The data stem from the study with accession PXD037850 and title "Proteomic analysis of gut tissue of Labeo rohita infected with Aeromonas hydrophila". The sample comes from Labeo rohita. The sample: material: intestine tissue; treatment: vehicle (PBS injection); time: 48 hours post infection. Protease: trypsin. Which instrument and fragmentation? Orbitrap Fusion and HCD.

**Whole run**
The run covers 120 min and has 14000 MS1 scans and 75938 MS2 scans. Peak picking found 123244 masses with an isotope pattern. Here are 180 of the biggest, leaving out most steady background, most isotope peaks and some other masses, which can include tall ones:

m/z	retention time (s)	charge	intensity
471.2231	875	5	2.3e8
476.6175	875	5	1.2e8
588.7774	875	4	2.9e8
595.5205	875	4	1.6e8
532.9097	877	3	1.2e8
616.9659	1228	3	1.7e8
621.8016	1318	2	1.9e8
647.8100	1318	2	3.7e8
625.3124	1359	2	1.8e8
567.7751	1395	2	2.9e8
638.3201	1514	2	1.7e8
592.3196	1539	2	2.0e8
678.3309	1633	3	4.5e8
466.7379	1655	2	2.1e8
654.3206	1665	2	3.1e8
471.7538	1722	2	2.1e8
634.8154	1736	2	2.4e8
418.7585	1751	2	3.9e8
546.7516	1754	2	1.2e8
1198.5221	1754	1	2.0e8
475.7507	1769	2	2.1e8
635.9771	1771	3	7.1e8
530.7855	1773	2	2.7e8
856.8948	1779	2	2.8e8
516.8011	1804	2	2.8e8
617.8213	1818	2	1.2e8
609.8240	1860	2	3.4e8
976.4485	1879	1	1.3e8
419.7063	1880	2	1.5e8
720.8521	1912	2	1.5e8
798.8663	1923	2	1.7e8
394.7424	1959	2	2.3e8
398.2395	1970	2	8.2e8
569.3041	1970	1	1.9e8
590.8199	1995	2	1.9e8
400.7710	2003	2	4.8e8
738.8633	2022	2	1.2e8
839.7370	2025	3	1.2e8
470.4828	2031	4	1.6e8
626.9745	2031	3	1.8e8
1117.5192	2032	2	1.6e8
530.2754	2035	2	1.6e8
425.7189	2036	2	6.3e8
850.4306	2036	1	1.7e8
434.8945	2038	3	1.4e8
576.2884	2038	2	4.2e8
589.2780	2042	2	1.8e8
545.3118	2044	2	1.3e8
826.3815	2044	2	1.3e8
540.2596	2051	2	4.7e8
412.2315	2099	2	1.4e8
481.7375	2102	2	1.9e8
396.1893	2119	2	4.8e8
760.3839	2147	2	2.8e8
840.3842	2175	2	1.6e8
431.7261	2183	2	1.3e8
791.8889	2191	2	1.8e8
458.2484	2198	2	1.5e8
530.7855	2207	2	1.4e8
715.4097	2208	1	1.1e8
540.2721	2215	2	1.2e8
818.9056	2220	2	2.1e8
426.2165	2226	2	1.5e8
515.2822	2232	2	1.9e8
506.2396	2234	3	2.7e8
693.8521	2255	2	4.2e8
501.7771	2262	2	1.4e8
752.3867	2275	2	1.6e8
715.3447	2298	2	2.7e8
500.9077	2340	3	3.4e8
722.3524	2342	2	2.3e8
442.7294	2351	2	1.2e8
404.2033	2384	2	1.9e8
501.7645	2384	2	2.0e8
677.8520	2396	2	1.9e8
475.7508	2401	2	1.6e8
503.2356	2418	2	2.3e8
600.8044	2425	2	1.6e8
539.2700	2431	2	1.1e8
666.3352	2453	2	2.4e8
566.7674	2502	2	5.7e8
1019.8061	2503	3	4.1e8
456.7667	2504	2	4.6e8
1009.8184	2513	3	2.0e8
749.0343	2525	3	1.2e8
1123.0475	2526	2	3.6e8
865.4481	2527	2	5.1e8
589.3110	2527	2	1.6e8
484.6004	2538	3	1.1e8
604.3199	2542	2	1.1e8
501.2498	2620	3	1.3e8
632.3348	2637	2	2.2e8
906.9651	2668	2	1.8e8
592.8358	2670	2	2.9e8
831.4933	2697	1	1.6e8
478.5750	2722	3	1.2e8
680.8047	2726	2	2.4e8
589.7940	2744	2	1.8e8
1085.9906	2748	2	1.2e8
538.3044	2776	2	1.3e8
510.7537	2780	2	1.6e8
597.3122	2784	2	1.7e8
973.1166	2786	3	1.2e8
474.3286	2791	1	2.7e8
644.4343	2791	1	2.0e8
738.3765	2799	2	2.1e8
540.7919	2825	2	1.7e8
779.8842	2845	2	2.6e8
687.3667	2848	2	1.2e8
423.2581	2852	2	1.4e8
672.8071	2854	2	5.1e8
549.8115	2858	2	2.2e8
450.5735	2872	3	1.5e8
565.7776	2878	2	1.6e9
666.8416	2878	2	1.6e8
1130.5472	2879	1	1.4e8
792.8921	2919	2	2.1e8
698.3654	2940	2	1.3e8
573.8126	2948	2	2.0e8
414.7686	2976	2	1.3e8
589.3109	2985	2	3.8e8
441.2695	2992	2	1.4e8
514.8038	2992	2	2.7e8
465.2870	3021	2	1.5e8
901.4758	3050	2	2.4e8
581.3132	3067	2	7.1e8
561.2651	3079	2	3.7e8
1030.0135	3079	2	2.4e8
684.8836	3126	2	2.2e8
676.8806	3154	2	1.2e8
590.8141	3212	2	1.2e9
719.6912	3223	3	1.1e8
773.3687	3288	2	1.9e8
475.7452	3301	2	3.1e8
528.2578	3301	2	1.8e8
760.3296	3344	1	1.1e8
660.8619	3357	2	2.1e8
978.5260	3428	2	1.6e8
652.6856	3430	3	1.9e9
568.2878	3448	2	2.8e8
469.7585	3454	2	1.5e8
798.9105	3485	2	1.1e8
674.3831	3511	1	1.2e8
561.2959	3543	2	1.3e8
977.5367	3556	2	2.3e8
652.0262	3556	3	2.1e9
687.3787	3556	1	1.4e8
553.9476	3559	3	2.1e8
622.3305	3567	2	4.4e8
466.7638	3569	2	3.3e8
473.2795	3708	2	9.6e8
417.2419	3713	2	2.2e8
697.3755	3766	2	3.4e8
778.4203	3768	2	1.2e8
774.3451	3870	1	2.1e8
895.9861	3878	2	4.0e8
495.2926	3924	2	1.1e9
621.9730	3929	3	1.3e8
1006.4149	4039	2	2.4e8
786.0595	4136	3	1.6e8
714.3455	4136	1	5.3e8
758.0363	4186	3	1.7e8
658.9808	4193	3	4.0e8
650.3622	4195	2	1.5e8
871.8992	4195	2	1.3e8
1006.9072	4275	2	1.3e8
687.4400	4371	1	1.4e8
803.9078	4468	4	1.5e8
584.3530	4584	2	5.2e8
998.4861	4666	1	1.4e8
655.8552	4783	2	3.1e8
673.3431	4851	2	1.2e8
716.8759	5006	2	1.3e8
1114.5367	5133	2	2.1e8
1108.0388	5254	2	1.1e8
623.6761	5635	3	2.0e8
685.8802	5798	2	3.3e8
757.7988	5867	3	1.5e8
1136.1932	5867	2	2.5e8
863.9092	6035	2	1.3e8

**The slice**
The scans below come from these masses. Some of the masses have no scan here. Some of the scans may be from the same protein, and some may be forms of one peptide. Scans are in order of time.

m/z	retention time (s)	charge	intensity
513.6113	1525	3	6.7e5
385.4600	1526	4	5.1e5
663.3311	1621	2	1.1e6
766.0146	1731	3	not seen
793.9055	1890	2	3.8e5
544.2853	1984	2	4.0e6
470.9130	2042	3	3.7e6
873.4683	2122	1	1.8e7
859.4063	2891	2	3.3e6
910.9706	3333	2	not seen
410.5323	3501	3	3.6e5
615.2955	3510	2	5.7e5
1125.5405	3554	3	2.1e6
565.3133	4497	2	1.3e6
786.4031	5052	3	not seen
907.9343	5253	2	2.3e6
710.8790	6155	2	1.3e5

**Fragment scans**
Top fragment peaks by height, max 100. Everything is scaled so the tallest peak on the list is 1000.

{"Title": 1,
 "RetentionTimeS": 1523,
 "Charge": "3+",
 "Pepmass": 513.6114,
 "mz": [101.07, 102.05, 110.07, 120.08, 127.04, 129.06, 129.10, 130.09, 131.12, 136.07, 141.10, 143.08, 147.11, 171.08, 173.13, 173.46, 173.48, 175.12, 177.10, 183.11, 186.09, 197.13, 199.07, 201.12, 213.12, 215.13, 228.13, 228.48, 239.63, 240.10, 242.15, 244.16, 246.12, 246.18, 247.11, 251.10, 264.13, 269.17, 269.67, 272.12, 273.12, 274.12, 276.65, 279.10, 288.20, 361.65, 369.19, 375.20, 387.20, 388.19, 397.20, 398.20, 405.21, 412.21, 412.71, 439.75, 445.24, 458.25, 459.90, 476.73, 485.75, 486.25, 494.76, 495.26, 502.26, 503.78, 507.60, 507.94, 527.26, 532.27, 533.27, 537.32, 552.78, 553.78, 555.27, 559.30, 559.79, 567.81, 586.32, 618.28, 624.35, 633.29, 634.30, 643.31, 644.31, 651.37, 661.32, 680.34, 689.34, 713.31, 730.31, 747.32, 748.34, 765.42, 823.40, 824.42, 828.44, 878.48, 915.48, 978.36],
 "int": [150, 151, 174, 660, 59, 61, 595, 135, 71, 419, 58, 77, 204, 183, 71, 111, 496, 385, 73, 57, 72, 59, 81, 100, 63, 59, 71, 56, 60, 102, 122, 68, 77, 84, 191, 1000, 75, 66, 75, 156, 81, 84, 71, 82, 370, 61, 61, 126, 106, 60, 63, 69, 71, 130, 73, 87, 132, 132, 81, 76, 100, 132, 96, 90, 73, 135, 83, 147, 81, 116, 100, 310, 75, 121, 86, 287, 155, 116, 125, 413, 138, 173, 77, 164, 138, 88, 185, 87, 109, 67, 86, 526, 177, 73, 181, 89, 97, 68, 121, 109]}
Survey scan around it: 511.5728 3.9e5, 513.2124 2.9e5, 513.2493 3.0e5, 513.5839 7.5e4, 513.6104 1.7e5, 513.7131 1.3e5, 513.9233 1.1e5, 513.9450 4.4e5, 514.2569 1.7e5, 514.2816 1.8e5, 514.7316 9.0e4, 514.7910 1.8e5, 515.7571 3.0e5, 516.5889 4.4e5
Fragment matches: a1 101.07; immonium H 110.07; y1-H2O 129.10; y1-NH3 130.09; immonium Y 136.07; y1 147.11; a2 264.13; y4²⁺ 269.17; b2-H2O 274.12; b3-H2O 387.20; b3-NH3 388.19; b3 405.21; y7²⁺ 439.75; y8-NH3²⁺ 495.26; y8²⁺ 503.78; parent-H2O³⁺ 507.60; parent-NH3³⁺ 507.94; b4 533.27; y4 537.32; y9-NH3²⁺ 559.30; y9²⁺ 567.81; y10²⁺ 624.35; b5-H2O 643.31; b5-NH3 644.31; y5 651.37; b5 661.32; y6 765.42; y7 878.48
Rank 1: QYLQQLNNPHRK 99%
Protein: NADH dehydrogenase [ubiquinone] 1 beta subcomplex subunit 4 (ROHU_020582, A0A498N5G5)

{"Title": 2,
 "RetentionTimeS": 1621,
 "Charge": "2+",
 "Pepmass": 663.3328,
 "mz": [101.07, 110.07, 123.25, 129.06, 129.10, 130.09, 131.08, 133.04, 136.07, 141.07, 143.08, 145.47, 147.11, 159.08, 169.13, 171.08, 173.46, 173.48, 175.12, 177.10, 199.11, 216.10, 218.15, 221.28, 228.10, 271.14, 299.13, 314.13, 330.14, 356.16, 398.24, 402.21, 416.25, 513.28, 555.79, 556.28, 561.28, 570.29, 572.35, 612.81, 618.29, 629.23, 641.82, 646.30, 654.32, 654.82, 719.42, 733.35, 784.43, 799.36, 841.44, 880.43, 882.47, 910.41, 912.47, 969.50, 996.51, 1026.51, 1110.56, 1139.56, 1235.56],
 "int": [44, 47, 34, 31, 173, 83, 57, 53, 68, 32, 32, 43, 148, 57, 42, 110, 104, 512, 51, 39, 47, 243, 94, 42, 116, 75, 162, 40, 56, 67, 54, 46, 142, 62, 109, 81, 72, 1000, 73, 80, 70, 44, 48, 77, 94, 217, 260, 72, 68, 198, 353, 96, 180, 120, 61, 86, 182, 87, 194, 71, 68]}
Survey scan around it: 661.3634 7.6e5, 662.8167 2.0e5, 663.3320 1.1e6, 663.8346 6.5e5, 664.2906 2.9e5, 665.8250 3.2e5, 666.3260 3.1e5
Fragment matches: y1-H2O 129.10; y1-NH3 130.09; immonium Y 136.07; y1 147.11; b2 216.10; y2 218.15; b3 330.14; y4-H2O 398.24; y4 416.25; y9²⁺ 555.79; y5 572.35; y10²⁺ 612.81; parent-H2O²⁺ 654.32; parent-NH3²⁺ 654.82; y6 719.42; y7 882.47; b7 910.41; y8 996.51; y9 1110.56
Rank 1: TNNNYFRPTAK 99%
Protein: NADH dehydrogenase [ubiquinone] 1 beta subcomplex subunit 4 (ROHU_020582, A0A498N5G5)

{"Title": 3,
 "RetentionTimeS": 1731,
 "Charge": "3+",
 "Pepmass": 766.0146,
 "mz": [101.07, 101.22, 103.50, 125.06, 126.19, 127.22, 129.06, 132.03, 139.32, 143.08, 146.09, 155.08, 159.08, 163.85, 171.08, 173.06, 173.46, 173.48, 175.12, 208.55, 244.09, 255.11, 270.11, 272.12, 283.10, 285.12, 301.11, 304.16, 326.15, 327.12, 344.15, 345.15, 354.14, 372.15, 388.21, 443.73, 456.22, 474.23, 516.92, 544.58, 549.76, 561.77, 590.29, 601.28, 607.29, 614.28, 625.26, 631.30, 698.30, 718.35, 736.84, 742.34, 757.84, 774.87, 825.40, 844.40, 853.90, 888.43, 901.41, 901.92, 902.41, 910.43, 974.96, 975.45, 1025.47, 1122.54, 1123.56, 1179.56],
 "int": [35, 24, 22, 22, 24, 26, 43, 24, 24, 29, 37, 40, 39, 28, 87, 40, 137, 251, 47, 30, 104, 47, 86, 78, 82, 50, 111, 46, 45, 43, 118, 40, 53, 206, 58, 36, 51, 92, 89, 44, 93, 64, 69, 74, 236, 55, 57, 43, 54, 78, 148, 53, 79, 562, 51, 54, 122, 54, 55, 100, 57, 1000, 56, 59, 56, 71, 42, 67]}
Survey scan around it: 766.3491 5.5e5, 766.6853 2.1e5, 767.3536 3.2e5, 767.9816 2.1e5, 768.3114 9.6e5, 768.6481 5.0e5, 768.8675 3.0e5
Fragment matches: nothing assigned
Rank 1: no confident match

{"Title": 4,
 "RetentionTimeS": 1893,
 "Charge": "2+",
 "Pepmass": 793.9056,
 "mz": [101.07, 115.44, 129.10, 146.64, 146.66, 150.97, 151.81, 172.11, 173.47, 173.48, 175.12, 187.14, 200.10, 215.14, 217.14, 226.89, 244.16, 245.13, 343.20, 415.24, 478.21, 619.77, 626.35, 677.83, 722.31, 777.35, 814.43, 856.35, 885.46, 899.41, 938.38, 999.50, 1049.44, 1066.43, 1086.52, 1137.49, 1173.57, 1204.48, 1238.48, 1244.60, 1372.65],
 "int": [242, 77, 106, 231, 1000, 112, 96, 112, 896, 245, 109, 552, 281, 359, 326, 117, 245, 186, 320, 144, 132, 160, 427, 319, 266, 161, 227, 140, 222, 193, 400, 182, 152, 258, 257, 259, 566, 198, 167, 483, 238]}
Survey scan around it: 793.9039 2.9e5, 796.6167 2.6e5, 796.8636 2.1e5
Fragment matches: immonium Q 101.07; y1-H2O 129.10; a2 187.14; b2 215.14; y2 244.16; b3 343.20; y6 626.35; y14-H2O²⁺ 677.83; y8 814.43; y9 885.46; y10 999.50; y11 1086.52; y12 1173.57; y13 1244.60; y14 1372.65
Rank 1: TIQASSNASTPSPTPK 99%
Protein: Amyloid beta A4 protein-binding family B member 1-interacting protein (H4Q32_020460, A0ABQ8LFW8)

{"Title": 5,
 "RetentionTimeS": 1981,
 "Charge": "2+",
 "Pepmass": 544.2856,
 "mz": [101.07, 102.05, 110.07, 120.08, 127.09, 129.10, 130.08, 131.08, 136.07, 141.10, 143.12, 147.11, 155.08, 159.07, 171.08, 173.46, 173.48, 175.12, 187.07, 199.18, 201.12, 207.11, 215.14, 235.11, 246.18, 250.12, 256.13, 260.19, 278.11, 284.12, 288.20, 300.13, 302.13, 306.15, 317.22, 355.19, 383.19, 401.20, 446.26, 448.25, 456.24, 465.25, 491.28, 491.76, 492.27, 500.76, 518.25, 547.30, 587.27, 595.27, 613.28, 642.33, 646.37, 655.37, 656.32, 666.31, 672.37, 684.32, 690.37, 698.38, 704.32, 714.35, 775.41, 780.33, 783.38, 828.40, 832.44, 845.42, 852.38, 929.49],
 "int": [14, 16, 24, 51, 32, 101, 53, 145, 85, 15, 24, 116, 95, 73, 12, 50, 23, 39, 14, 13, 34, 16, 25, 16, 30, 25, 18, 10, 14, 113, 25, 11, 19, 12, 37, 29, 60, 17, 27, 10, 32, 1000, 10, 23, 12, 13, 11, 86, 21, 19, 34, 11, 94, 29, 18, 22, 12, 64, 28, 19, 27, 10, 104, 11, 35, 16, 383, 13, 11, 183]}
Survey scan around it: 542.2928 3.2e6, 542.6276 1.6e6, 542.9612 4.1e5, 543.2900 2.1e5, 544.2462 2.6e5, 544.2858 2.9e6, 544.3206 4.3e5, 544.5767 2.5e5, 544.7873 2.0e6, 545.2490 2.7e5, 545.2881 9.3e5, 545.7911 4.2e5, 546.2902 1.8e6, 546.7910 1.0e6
Fragment matches: immonium E 102.05; internal PG-CO 127.09; y1-H2O 129.10; y1-NH3 130.08; a2 131.08; y1 147.11; internal PG 155.08; b2 159.07; internal GE 187.07; internal VT 201.12; y2 246.18; b3 256.13; internal PGE 284.12; internal TEA 302.13; y3 317.22; internal PGEV 383.19; internal VTEA 401.20; y4 446.26; y9-H2O²⁺ 456.24; y9²⁺ 465.25; y10-H2O²⁺ 491.76; y10²⁺ 500.76; y5 547.30; internal PGEVTE 613.28; y6 646.37; y7 775.41; y8 832.44; y9 929.49
Rank 1: SAPGEVTEAVK 99%
Protein: aldose reductase (ROHU_026556, A0A498M9J6)

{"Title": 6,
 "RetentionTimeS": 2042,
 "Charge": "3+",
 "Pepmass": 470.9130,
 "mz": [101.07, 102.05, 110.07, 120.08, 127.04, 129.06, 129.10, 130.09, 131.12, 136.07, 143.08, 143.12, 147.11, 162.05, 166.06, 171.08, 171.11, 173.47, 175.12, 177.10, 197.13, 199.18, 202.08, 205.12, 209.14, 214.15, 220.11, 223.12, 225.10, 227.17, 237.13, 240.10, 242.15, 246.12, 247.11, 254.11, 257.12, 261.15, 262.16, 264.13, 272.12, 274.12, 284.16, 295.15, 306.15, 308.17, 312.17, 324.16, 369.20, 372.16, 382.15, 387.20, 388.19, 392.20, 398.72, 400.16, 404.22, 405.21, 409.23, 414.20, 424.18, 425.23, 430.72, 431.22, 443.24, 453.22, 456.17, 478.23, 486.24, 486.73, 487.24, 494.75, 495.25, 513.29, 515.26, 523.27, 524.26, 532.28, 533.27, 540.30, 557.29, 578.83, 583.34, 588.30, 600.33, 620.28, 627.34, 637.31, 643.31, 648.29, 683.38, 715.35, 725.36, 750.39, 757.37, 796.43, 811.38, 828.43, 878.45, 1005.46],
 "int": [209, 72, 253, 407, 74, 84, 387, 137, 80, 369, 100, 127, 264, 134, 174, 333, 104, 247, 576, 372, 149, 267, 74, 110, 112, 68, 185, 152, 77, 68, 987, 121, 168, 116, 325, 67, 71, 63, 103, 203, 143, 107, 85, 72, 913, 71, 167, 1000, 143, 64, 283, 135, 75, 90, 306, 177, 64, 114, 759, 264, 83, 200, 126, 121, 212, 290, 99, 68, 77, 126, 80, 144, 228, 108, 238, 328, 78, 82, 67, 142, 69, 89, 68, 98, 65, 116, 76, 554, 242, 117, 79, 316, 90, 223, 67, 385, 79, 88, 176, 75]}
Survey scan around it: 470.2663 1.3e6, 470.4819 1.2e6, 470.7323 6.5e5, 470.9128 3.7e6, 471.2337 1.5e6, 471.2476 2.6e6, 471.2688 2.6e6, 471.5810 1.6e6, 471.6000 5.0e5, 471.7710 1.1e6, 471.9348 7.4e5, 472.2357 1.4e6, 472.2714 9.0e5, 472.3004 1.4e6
Relative to scan 1, the neutral mass is about 128.10 Da lighter. Shared peaks include scan 1's b3 and b4. Moved by the same mass, divided by the ion's charge: that scan's y4 to 409.23 (y3 here), y4²⁺ to 205.12 (y3²⁺ here), y5 to 523.27 (y4 here), y6 to 637.31 (y5 here), y7 to 750.39 (y6 here).
Fragment matches: a1 101.07; immonium H 110.07; immonium Y 136.07; y1 175.12; y3²⁺ 205.12; a2 264.13; b2-H2O 274.12; y2-NH3 295.15; y2 312.17; b3-H2O 387.20; b3-NH3 388.19; y3-NH3 392.20; b3 405.21; y3 409.23; y7-NH3²⁺ 431.22; y8-NH3²⁺ 495.25; b4-H2O 515.26; y4 523.27; b4 533.27; y5-NH3 620.28; y5 637.31; b5-H2O 643.31; y6 750.39; y7 878.45
Rank 1: QYLQQLNNPHR 99%
Protein: NADH dehydrogenase [ubiquinone] 1 beta subcomplex subunit 4 (ROHU_020582, A0A498N5G5)

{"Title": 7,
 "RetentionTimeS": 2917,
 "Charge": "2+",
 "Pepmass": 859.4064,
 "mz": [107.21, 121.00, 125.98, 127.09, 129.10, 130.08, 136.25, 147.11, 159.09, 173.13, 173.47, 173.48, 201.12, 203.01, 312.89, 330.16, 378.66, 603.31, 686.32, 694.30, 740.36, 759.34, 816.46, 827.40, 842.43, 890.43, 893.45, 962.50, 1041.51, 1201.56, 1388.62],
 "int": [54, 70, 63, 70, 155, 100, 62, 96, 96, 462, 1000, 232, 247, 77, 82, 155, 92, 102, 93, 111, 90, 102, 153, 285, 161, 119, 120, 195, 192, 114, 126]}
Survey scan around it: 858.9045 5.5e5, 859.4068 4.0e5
Fragment matches: y1-H2O 129.10; y1-NH3 130.08; y1 147.11; immonium W 159.09; a2 173.13; b2 201.12; b3 330.16; y5 603.31; y6 740.36; y7 827.40; y9 1041.51; y10 1201.56
Rank 1: SIEWC(cam)TISHAEQQK via the M+1 peak 90%
Protein: Serotransferrin (H4Q32_003929, A0ABQ8MX81)

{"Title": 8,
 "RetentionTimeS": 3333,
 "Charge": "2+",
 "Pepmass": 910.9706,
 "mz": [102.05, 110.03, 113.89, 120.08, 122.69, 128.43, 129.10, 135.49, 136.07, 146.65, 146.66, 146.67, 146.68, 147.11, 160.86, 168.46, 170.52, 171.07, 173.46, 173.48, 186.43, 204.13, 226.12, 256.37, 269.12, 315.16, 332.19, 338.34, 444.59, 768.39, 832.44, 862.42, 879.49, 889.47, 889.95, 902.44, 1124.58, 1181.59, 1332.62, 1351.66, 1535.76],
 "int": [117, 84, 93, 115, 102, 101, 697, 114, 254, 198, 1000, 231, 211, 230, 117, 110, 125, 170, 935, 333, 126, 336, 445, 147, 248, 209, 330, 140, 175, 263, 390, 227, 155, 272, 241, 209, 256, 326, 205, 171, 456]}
Fragment matches: nothing assigned
Rank 1: no reliable match

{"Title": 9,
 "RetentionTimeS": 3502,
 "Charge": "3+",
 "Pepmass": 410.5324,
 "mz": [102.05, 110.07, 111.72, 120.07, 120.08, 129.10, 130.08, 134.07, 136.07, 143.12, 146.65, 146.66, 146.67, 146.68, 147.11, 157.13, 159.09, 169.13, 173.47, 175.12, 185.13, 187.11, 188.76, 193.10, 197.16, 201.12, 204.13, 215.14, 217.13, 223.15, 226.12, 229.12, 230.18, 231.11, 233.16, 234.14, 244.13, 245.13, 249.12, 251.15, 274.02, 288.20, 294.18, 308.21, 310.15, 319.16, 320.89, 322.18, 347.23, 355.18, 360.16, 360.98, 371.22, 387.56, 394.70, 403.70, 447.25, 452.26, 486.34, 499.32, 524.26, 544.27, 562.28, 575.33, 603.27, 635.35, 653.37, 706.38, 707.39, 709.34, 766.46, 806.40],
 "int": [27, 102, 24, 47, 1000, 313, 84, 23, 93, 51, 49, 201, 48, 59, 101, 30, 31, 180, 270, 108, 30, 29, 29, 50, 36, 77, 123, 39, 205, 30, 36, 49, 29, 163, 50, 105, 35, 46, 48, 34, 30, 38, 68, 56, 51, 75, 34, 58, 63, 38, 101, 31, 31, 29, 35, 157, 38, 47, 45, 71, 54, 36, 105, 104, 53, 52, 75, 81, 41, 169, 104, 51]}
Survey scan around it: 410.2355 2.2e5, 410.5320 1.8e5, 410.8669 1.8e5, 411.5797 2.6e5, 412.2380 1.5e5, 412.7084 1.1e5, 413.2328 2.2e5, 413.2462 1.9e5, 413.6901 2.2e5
Fragment matches: a1 102.05; immonium F 120.08; y1-H2O 129.10; y1-NH3 130.08; y1 147.11; y2-NH3 187.11; y2 204.13; a2 249.12; y3 319.16; y6²⁺ 355.18; internal PFD 360.16; y7-H2O²⁺ 394.70; y7²⁺ 403.70; y4 447.25; y5-H2O 544.27; y5 562.28; internal PFDKD 603.27; y6 709.34; y7 806.40
Rank 1: EFFPFDKDGK 99%
Protein: aldose reductase (ROHU_026556, A0A498M9J6)

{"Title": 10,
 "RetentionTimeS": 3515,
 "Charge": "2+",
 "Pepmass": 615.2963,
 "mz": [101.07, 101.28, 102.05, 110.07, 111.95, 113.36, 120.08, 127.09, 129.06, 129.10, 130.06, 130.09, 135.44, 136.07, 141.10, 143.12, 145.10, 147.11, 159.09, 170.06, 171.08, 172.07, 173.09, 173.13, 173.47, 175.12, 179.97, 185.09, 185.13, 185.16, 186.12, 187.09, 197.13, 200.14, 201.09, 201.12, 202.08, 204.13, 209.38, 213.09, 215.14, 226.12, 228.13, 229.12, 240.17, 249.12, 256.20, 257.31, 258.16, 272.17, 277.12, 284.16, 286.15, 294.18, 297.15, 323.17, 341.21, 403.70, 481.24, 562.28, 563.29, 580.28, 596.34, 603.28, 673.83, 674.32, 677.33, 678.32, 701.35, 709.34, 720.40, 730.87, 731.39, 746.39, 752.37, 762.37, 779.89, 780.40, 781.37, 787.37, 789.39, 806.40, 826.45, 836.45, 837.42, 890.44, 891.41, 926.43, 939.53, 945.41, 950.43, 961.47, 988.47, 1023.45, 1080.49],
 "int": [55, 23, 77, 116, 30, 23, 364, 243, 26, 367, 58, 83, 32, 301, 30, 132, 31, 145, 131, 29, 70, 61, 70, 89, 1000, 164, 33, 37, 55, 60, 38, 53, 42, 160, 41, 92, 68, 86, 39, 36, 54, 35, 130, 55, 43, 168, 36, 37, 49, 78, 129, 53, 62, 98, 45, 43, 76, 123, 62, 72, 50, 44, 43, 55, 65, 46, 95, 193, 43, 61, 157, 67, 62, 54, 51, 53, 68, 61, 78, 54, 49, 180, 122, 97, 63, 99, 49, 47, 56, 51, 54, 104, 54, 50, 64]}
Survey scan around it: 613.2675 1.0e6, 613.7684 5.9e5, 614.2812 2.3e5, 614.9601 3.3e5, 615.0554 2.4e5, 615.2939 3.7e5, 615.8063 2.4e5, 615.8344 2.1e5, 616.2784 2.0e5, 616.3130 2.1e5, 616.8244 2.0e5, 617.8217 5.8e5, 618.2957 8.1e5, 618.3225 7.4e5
The same neutral mass as scan 9, at another charge and at about the same time. The peaks in common include that scan's y1, y2, y5, y6, y7 and y7²⁺.
Fragment matches: a1 102.05; immonium F 120.08; y1-H2O 129.10; y1-NH3 130.09; y1 147.11; y2-H2O 186.12; y2 204.13; a2 249.12; b2 277.12; y7²⁺ 403.70; y5 562.28; y6 709.34; y7 806.40
Rank 1: EFFPFDKDGK 99%
Protein: aldose reductase (ROHU_026556, A0A498M9J6)

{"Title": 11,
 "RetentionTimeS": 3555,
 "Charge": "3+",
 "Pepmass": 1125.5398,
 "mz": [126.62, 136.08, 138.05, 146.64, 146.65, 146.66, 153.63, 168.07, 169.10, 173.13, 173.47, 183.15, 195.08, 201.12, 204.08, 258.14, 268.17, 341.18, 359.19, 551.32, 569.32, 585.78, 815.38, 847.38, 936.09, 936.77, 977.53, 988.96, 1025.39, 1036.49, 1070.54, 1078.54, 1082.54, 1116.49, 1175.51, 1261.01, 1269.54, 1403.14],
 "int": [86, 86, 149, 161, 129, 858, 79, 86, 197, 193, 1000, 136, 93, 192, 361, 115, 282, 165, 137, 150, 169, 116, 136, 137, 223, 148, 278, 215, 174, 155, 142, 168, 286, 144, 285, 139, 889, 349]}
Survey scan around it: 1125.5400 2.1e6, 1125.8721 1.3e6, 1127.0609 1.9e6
Fragment matches: a2 173.13; b2 201.12; b3 258.14; internal PAV 268.17; b4-H2O 341.18; b4 359.19; b6-H2O 551.32; b6 569.32; y9 1025.39; y24²⁺ 1269.54; y27²⁺ 1403.14
Rank 1: TVGTPIPAVPGSTNTGTVPTQEKDSDAMETEDK via the M+1 peak 60%; something unlisted 40%
Protein: 26S proteasome non-ATPase regulatory subunit 1 (ROHU_005878, A0A498MYM2), if the peptide is right

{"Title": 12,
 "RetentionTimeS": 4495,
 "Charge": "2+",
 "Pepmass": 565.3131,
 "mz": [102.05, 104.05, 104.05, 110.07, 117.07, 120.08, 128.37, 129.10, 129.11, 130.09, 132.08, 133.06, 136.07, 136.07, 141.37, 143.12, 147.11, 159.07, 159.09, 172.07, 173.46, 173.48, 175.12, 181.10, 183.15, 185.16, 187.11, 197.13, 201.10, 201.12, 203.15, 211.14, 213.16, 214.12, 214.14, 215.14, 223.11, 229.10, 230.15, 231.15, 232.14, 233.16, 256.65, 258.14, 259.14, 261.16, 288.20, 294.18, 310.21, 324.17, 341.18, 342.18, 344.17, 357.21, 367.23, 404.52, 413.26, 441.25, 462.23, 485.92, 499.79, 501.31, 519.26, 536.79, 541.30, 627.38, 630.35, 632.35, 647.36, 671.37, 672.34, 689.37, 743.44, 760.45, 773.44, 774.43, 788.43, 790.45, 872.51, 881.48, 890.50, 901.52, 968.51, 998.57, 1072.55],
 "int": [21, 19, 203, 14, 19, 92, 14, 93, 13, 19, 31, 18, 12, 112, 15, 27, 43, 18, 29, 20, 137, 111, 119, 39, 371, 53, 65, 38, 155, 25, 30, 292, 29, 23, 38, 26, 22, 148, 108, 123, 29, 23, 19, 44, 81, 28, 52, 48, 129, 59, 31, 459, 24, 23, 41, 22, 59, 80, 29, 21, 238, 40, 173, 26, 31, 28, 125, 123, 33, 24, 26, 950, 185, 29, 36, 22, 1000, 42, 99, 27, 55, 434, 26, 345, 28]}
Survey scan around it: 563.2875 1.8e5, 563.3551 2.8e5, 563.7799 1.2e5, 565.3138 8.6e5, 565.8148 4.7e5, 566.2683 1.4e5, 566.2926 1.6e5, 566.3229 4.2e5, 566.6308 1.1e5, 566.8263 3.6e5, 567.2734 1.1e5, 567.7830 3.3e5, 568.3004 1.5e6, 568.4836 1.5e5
Fragment matches: immonium M 104.05; internal GT 159.07; immonium W 159.09; y1 175.12; internal PI-CO 183.15; internal IV-CO 185.16; a2 201.10; internal PI 211.14; internal IV 213.16; b2 229.10; internal PIV 310.21; b3-H2O 324.17; b3 342.18; y2-NH3 344.17; internal PIVG 367.23; a4 413.26; b4 441.25; y9²⁺ 499.79; y4 519.26; y5 632.35; y6-NH3 672.34; y6 689.37; y7 788.43; y8 901.52; y9 998.57
Rank 1: MPIVGLGTWR 99%
Protein: aldose reductase (ROHU_026556, A0A498M9J6)

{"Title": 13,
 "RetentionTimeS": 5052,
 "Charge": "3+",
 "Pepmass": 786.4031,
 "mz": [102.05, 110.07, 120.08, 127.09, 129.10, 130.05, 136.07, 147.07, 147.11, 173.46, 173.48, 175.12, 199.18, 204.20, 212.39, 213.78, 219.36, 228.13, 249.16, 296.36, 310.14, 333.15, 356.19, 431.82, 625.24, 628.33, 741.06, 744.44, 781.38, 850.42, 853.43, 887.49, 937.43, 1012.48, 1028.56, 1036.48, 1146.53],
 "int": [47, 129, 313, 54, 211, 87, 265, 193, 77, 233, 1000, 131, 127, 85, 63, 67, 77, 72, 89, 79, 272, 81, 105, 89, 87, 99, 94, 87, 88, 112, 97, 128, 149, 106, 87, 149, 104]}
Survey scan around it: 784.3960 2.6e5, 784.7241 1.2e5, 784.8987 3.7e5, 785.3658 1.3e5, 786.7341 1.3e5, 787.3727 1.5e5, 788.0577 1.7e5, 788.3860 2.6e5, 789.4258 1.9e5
Fragment matches: nothing assigned
Rank 1: no peptide assigned

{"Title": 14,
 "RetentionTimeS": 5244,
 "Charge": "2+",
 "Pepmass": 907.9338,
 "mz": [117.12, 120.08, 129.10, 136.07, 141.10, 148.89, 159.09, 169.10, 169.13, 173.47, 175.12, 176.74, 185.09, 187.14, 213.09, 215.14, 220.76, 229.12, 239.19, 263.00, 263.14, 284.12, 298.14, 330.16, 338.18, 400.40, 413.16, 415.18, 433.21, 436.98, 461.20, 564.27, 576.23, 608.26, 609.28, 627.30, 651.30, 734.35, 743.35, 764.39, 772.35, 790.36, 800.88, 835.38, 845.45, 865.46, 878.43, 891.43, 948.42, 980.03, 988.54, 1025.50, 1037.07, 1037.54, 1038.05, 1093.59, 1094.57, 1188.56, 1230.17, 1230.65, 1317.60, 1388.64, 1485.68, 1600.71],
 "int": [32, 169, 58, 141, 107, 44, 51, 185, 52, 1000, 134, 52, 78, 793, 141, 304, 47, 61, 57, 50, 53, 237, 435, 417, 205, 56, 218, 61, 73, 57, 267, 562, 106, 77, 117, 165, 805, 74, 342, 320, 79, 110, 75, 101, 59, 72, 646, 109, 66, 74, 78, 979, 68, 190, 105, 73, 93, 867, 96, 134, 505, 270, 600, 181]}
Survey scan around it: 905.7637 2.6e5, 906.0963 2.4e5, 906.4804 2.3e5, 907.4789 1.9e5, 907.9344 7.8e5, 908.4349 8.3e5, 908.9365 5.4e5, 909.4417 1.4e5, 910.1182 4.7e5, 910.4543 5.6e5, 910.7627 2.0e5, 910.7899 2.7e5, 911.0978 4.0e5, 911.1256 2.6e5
Fragment matches: immonium F 120.08; immonium Y 136.07; internal PA-CO 141.10; internal PA 169.10; y1 175.12; internal SP 185.09; a2 187.14; internal DP 213.09; b2 215.14; internal LD 229.12; internal DPA 284.12; internal PAE 298.14; b3 330.16; y2 338.18; internal DPAE 413.16; internal PAEY 461.20; y4 564.27; internal PAEYF 608.26; b6-H2O 609.28; b6 627.30; y5 651.30; y12-H2O²⁺ 734.35; y12²⁺ 743.35; y6 764.39; b7-H2O 772.35; b7 790.36; y7 878.43; y8 1025.50; y9 1188.56; y10 1317.60; y11 1388.64; y12 1485.68; y13 1600.71
Rank 1: TLDPAEYFNLSPEYR 99%
Protein: NADH dehydrogenase [ubiquinone] 1 beta subcomplex subunit 4 (ROHU_020582, A0A498N5G5)

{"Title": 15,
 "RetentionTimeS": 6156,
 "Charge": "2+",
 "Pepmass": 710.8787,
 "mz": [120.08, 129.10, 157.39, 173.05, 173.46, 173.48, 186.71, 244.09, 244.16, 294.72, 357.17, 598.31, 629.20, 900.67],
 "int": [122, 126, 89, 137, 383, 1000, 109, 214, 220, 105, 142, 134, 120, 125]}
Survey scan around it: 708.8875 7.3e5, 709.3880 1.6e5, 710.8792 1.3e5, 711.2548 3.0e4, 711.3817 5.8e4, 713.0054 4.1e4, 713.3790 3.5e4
Fragment matches: y1-H2O 129.10; b1 173.05; b2 244.09; y2 244.16; b3 357.17; b5 598.31
Rank 1: (carb)-EALQLMATYLPK 40%; something unlisted 60%
Protein: 26S proteasome non-ATPase regulatory subunit 1 (ROHU_005878, A0A498MYM2), if the peptide is right

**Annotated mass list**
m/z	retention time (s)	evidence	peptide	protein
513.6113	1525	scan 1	QYLQQLNNPHRK	NADH dehydrogenase [ubiquinone] 1 beta subcomplex subunit 4 (A0A498N5G5)
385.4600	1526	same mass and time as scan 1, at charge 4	QYLQQLNNPHRK	NADH dehydrogenase [ubiquinone] 1 beta subcomplex subunit 4 (A0A498N5G5)
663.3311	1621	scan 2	TNNNYFRPTAK	NADH dehydrogenase [ubiquinone] 1 beta subcomplex subunit 4 (A0A498N5G5)
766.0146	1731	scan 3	unknown	-
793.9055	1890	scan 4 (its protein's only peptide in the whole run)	TIQASSNASTPSPTPK	Amyloid beta A4 protein-binding family B member 1-interacting protein (A0ABQ8LFW8) (rests on one peptide)
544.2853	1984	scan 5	SAPGEVTEAVK	aldose reductase (A0A498M9J6)
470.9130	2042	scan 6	QYLQQLNNPHR	NADH dehydrogenase [ubiquinone] 1 beta subcomplex subunit 4 (A0A498N5G5)
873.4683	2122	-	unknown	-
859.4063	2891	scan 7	SIEWC(cam)TISHAEQQK via the M+1 peak	Serotransferrin (A0ABQ8MX81)
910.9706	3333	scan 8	unknown	-
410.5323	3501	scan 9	EFFPFDKDGK	aldose reductase (A0A498M9J6)
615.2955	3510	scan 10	EFFPFDKDGK	aldose reductase (A0A498M9J6)
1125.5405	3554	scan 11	TVGTPIPAVPGSTNTGTVPTQEKDSDAMETEDK via the M+1 peak (uncertain)	26S proteasome non-ATPase regulatory subunit 1 (A0A498MYM2), if the peptide is right
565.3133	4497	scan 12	MPIVGLGTWR	aldose reductase (A0A498M9J6)
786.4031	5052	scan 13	unknown	-
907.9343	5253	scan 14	TLDPAEYFNLSPEYR	NADH dehydrogenase [ubiquinone] 1 beta subcomplex subunit 4 (A0A498N5G5)
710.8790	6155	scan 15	(carb)-EALQLMATYLPK (only a guess)	26S proteasome non-ATPase regulatory subunit 1 (A0A498MYM2), if the peptide is right

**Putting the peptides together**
- Scans 1, 2, 6 and 14: 4 peptides of NADH dehydrogenase [ubiquinone] 1 beta subcomplex subunit 4 (ROHU_020582, A0A498N5G5). These scans cover residues 394-408, 424-435 and 451-461 of its 505 residues.
- Scans 5, 9, 10 and 12: 3 peptides of aldose reductase (ROHU_026556, A0A498M9J6). These scans cover residues 12-32 and 120-129 of its 333 residues.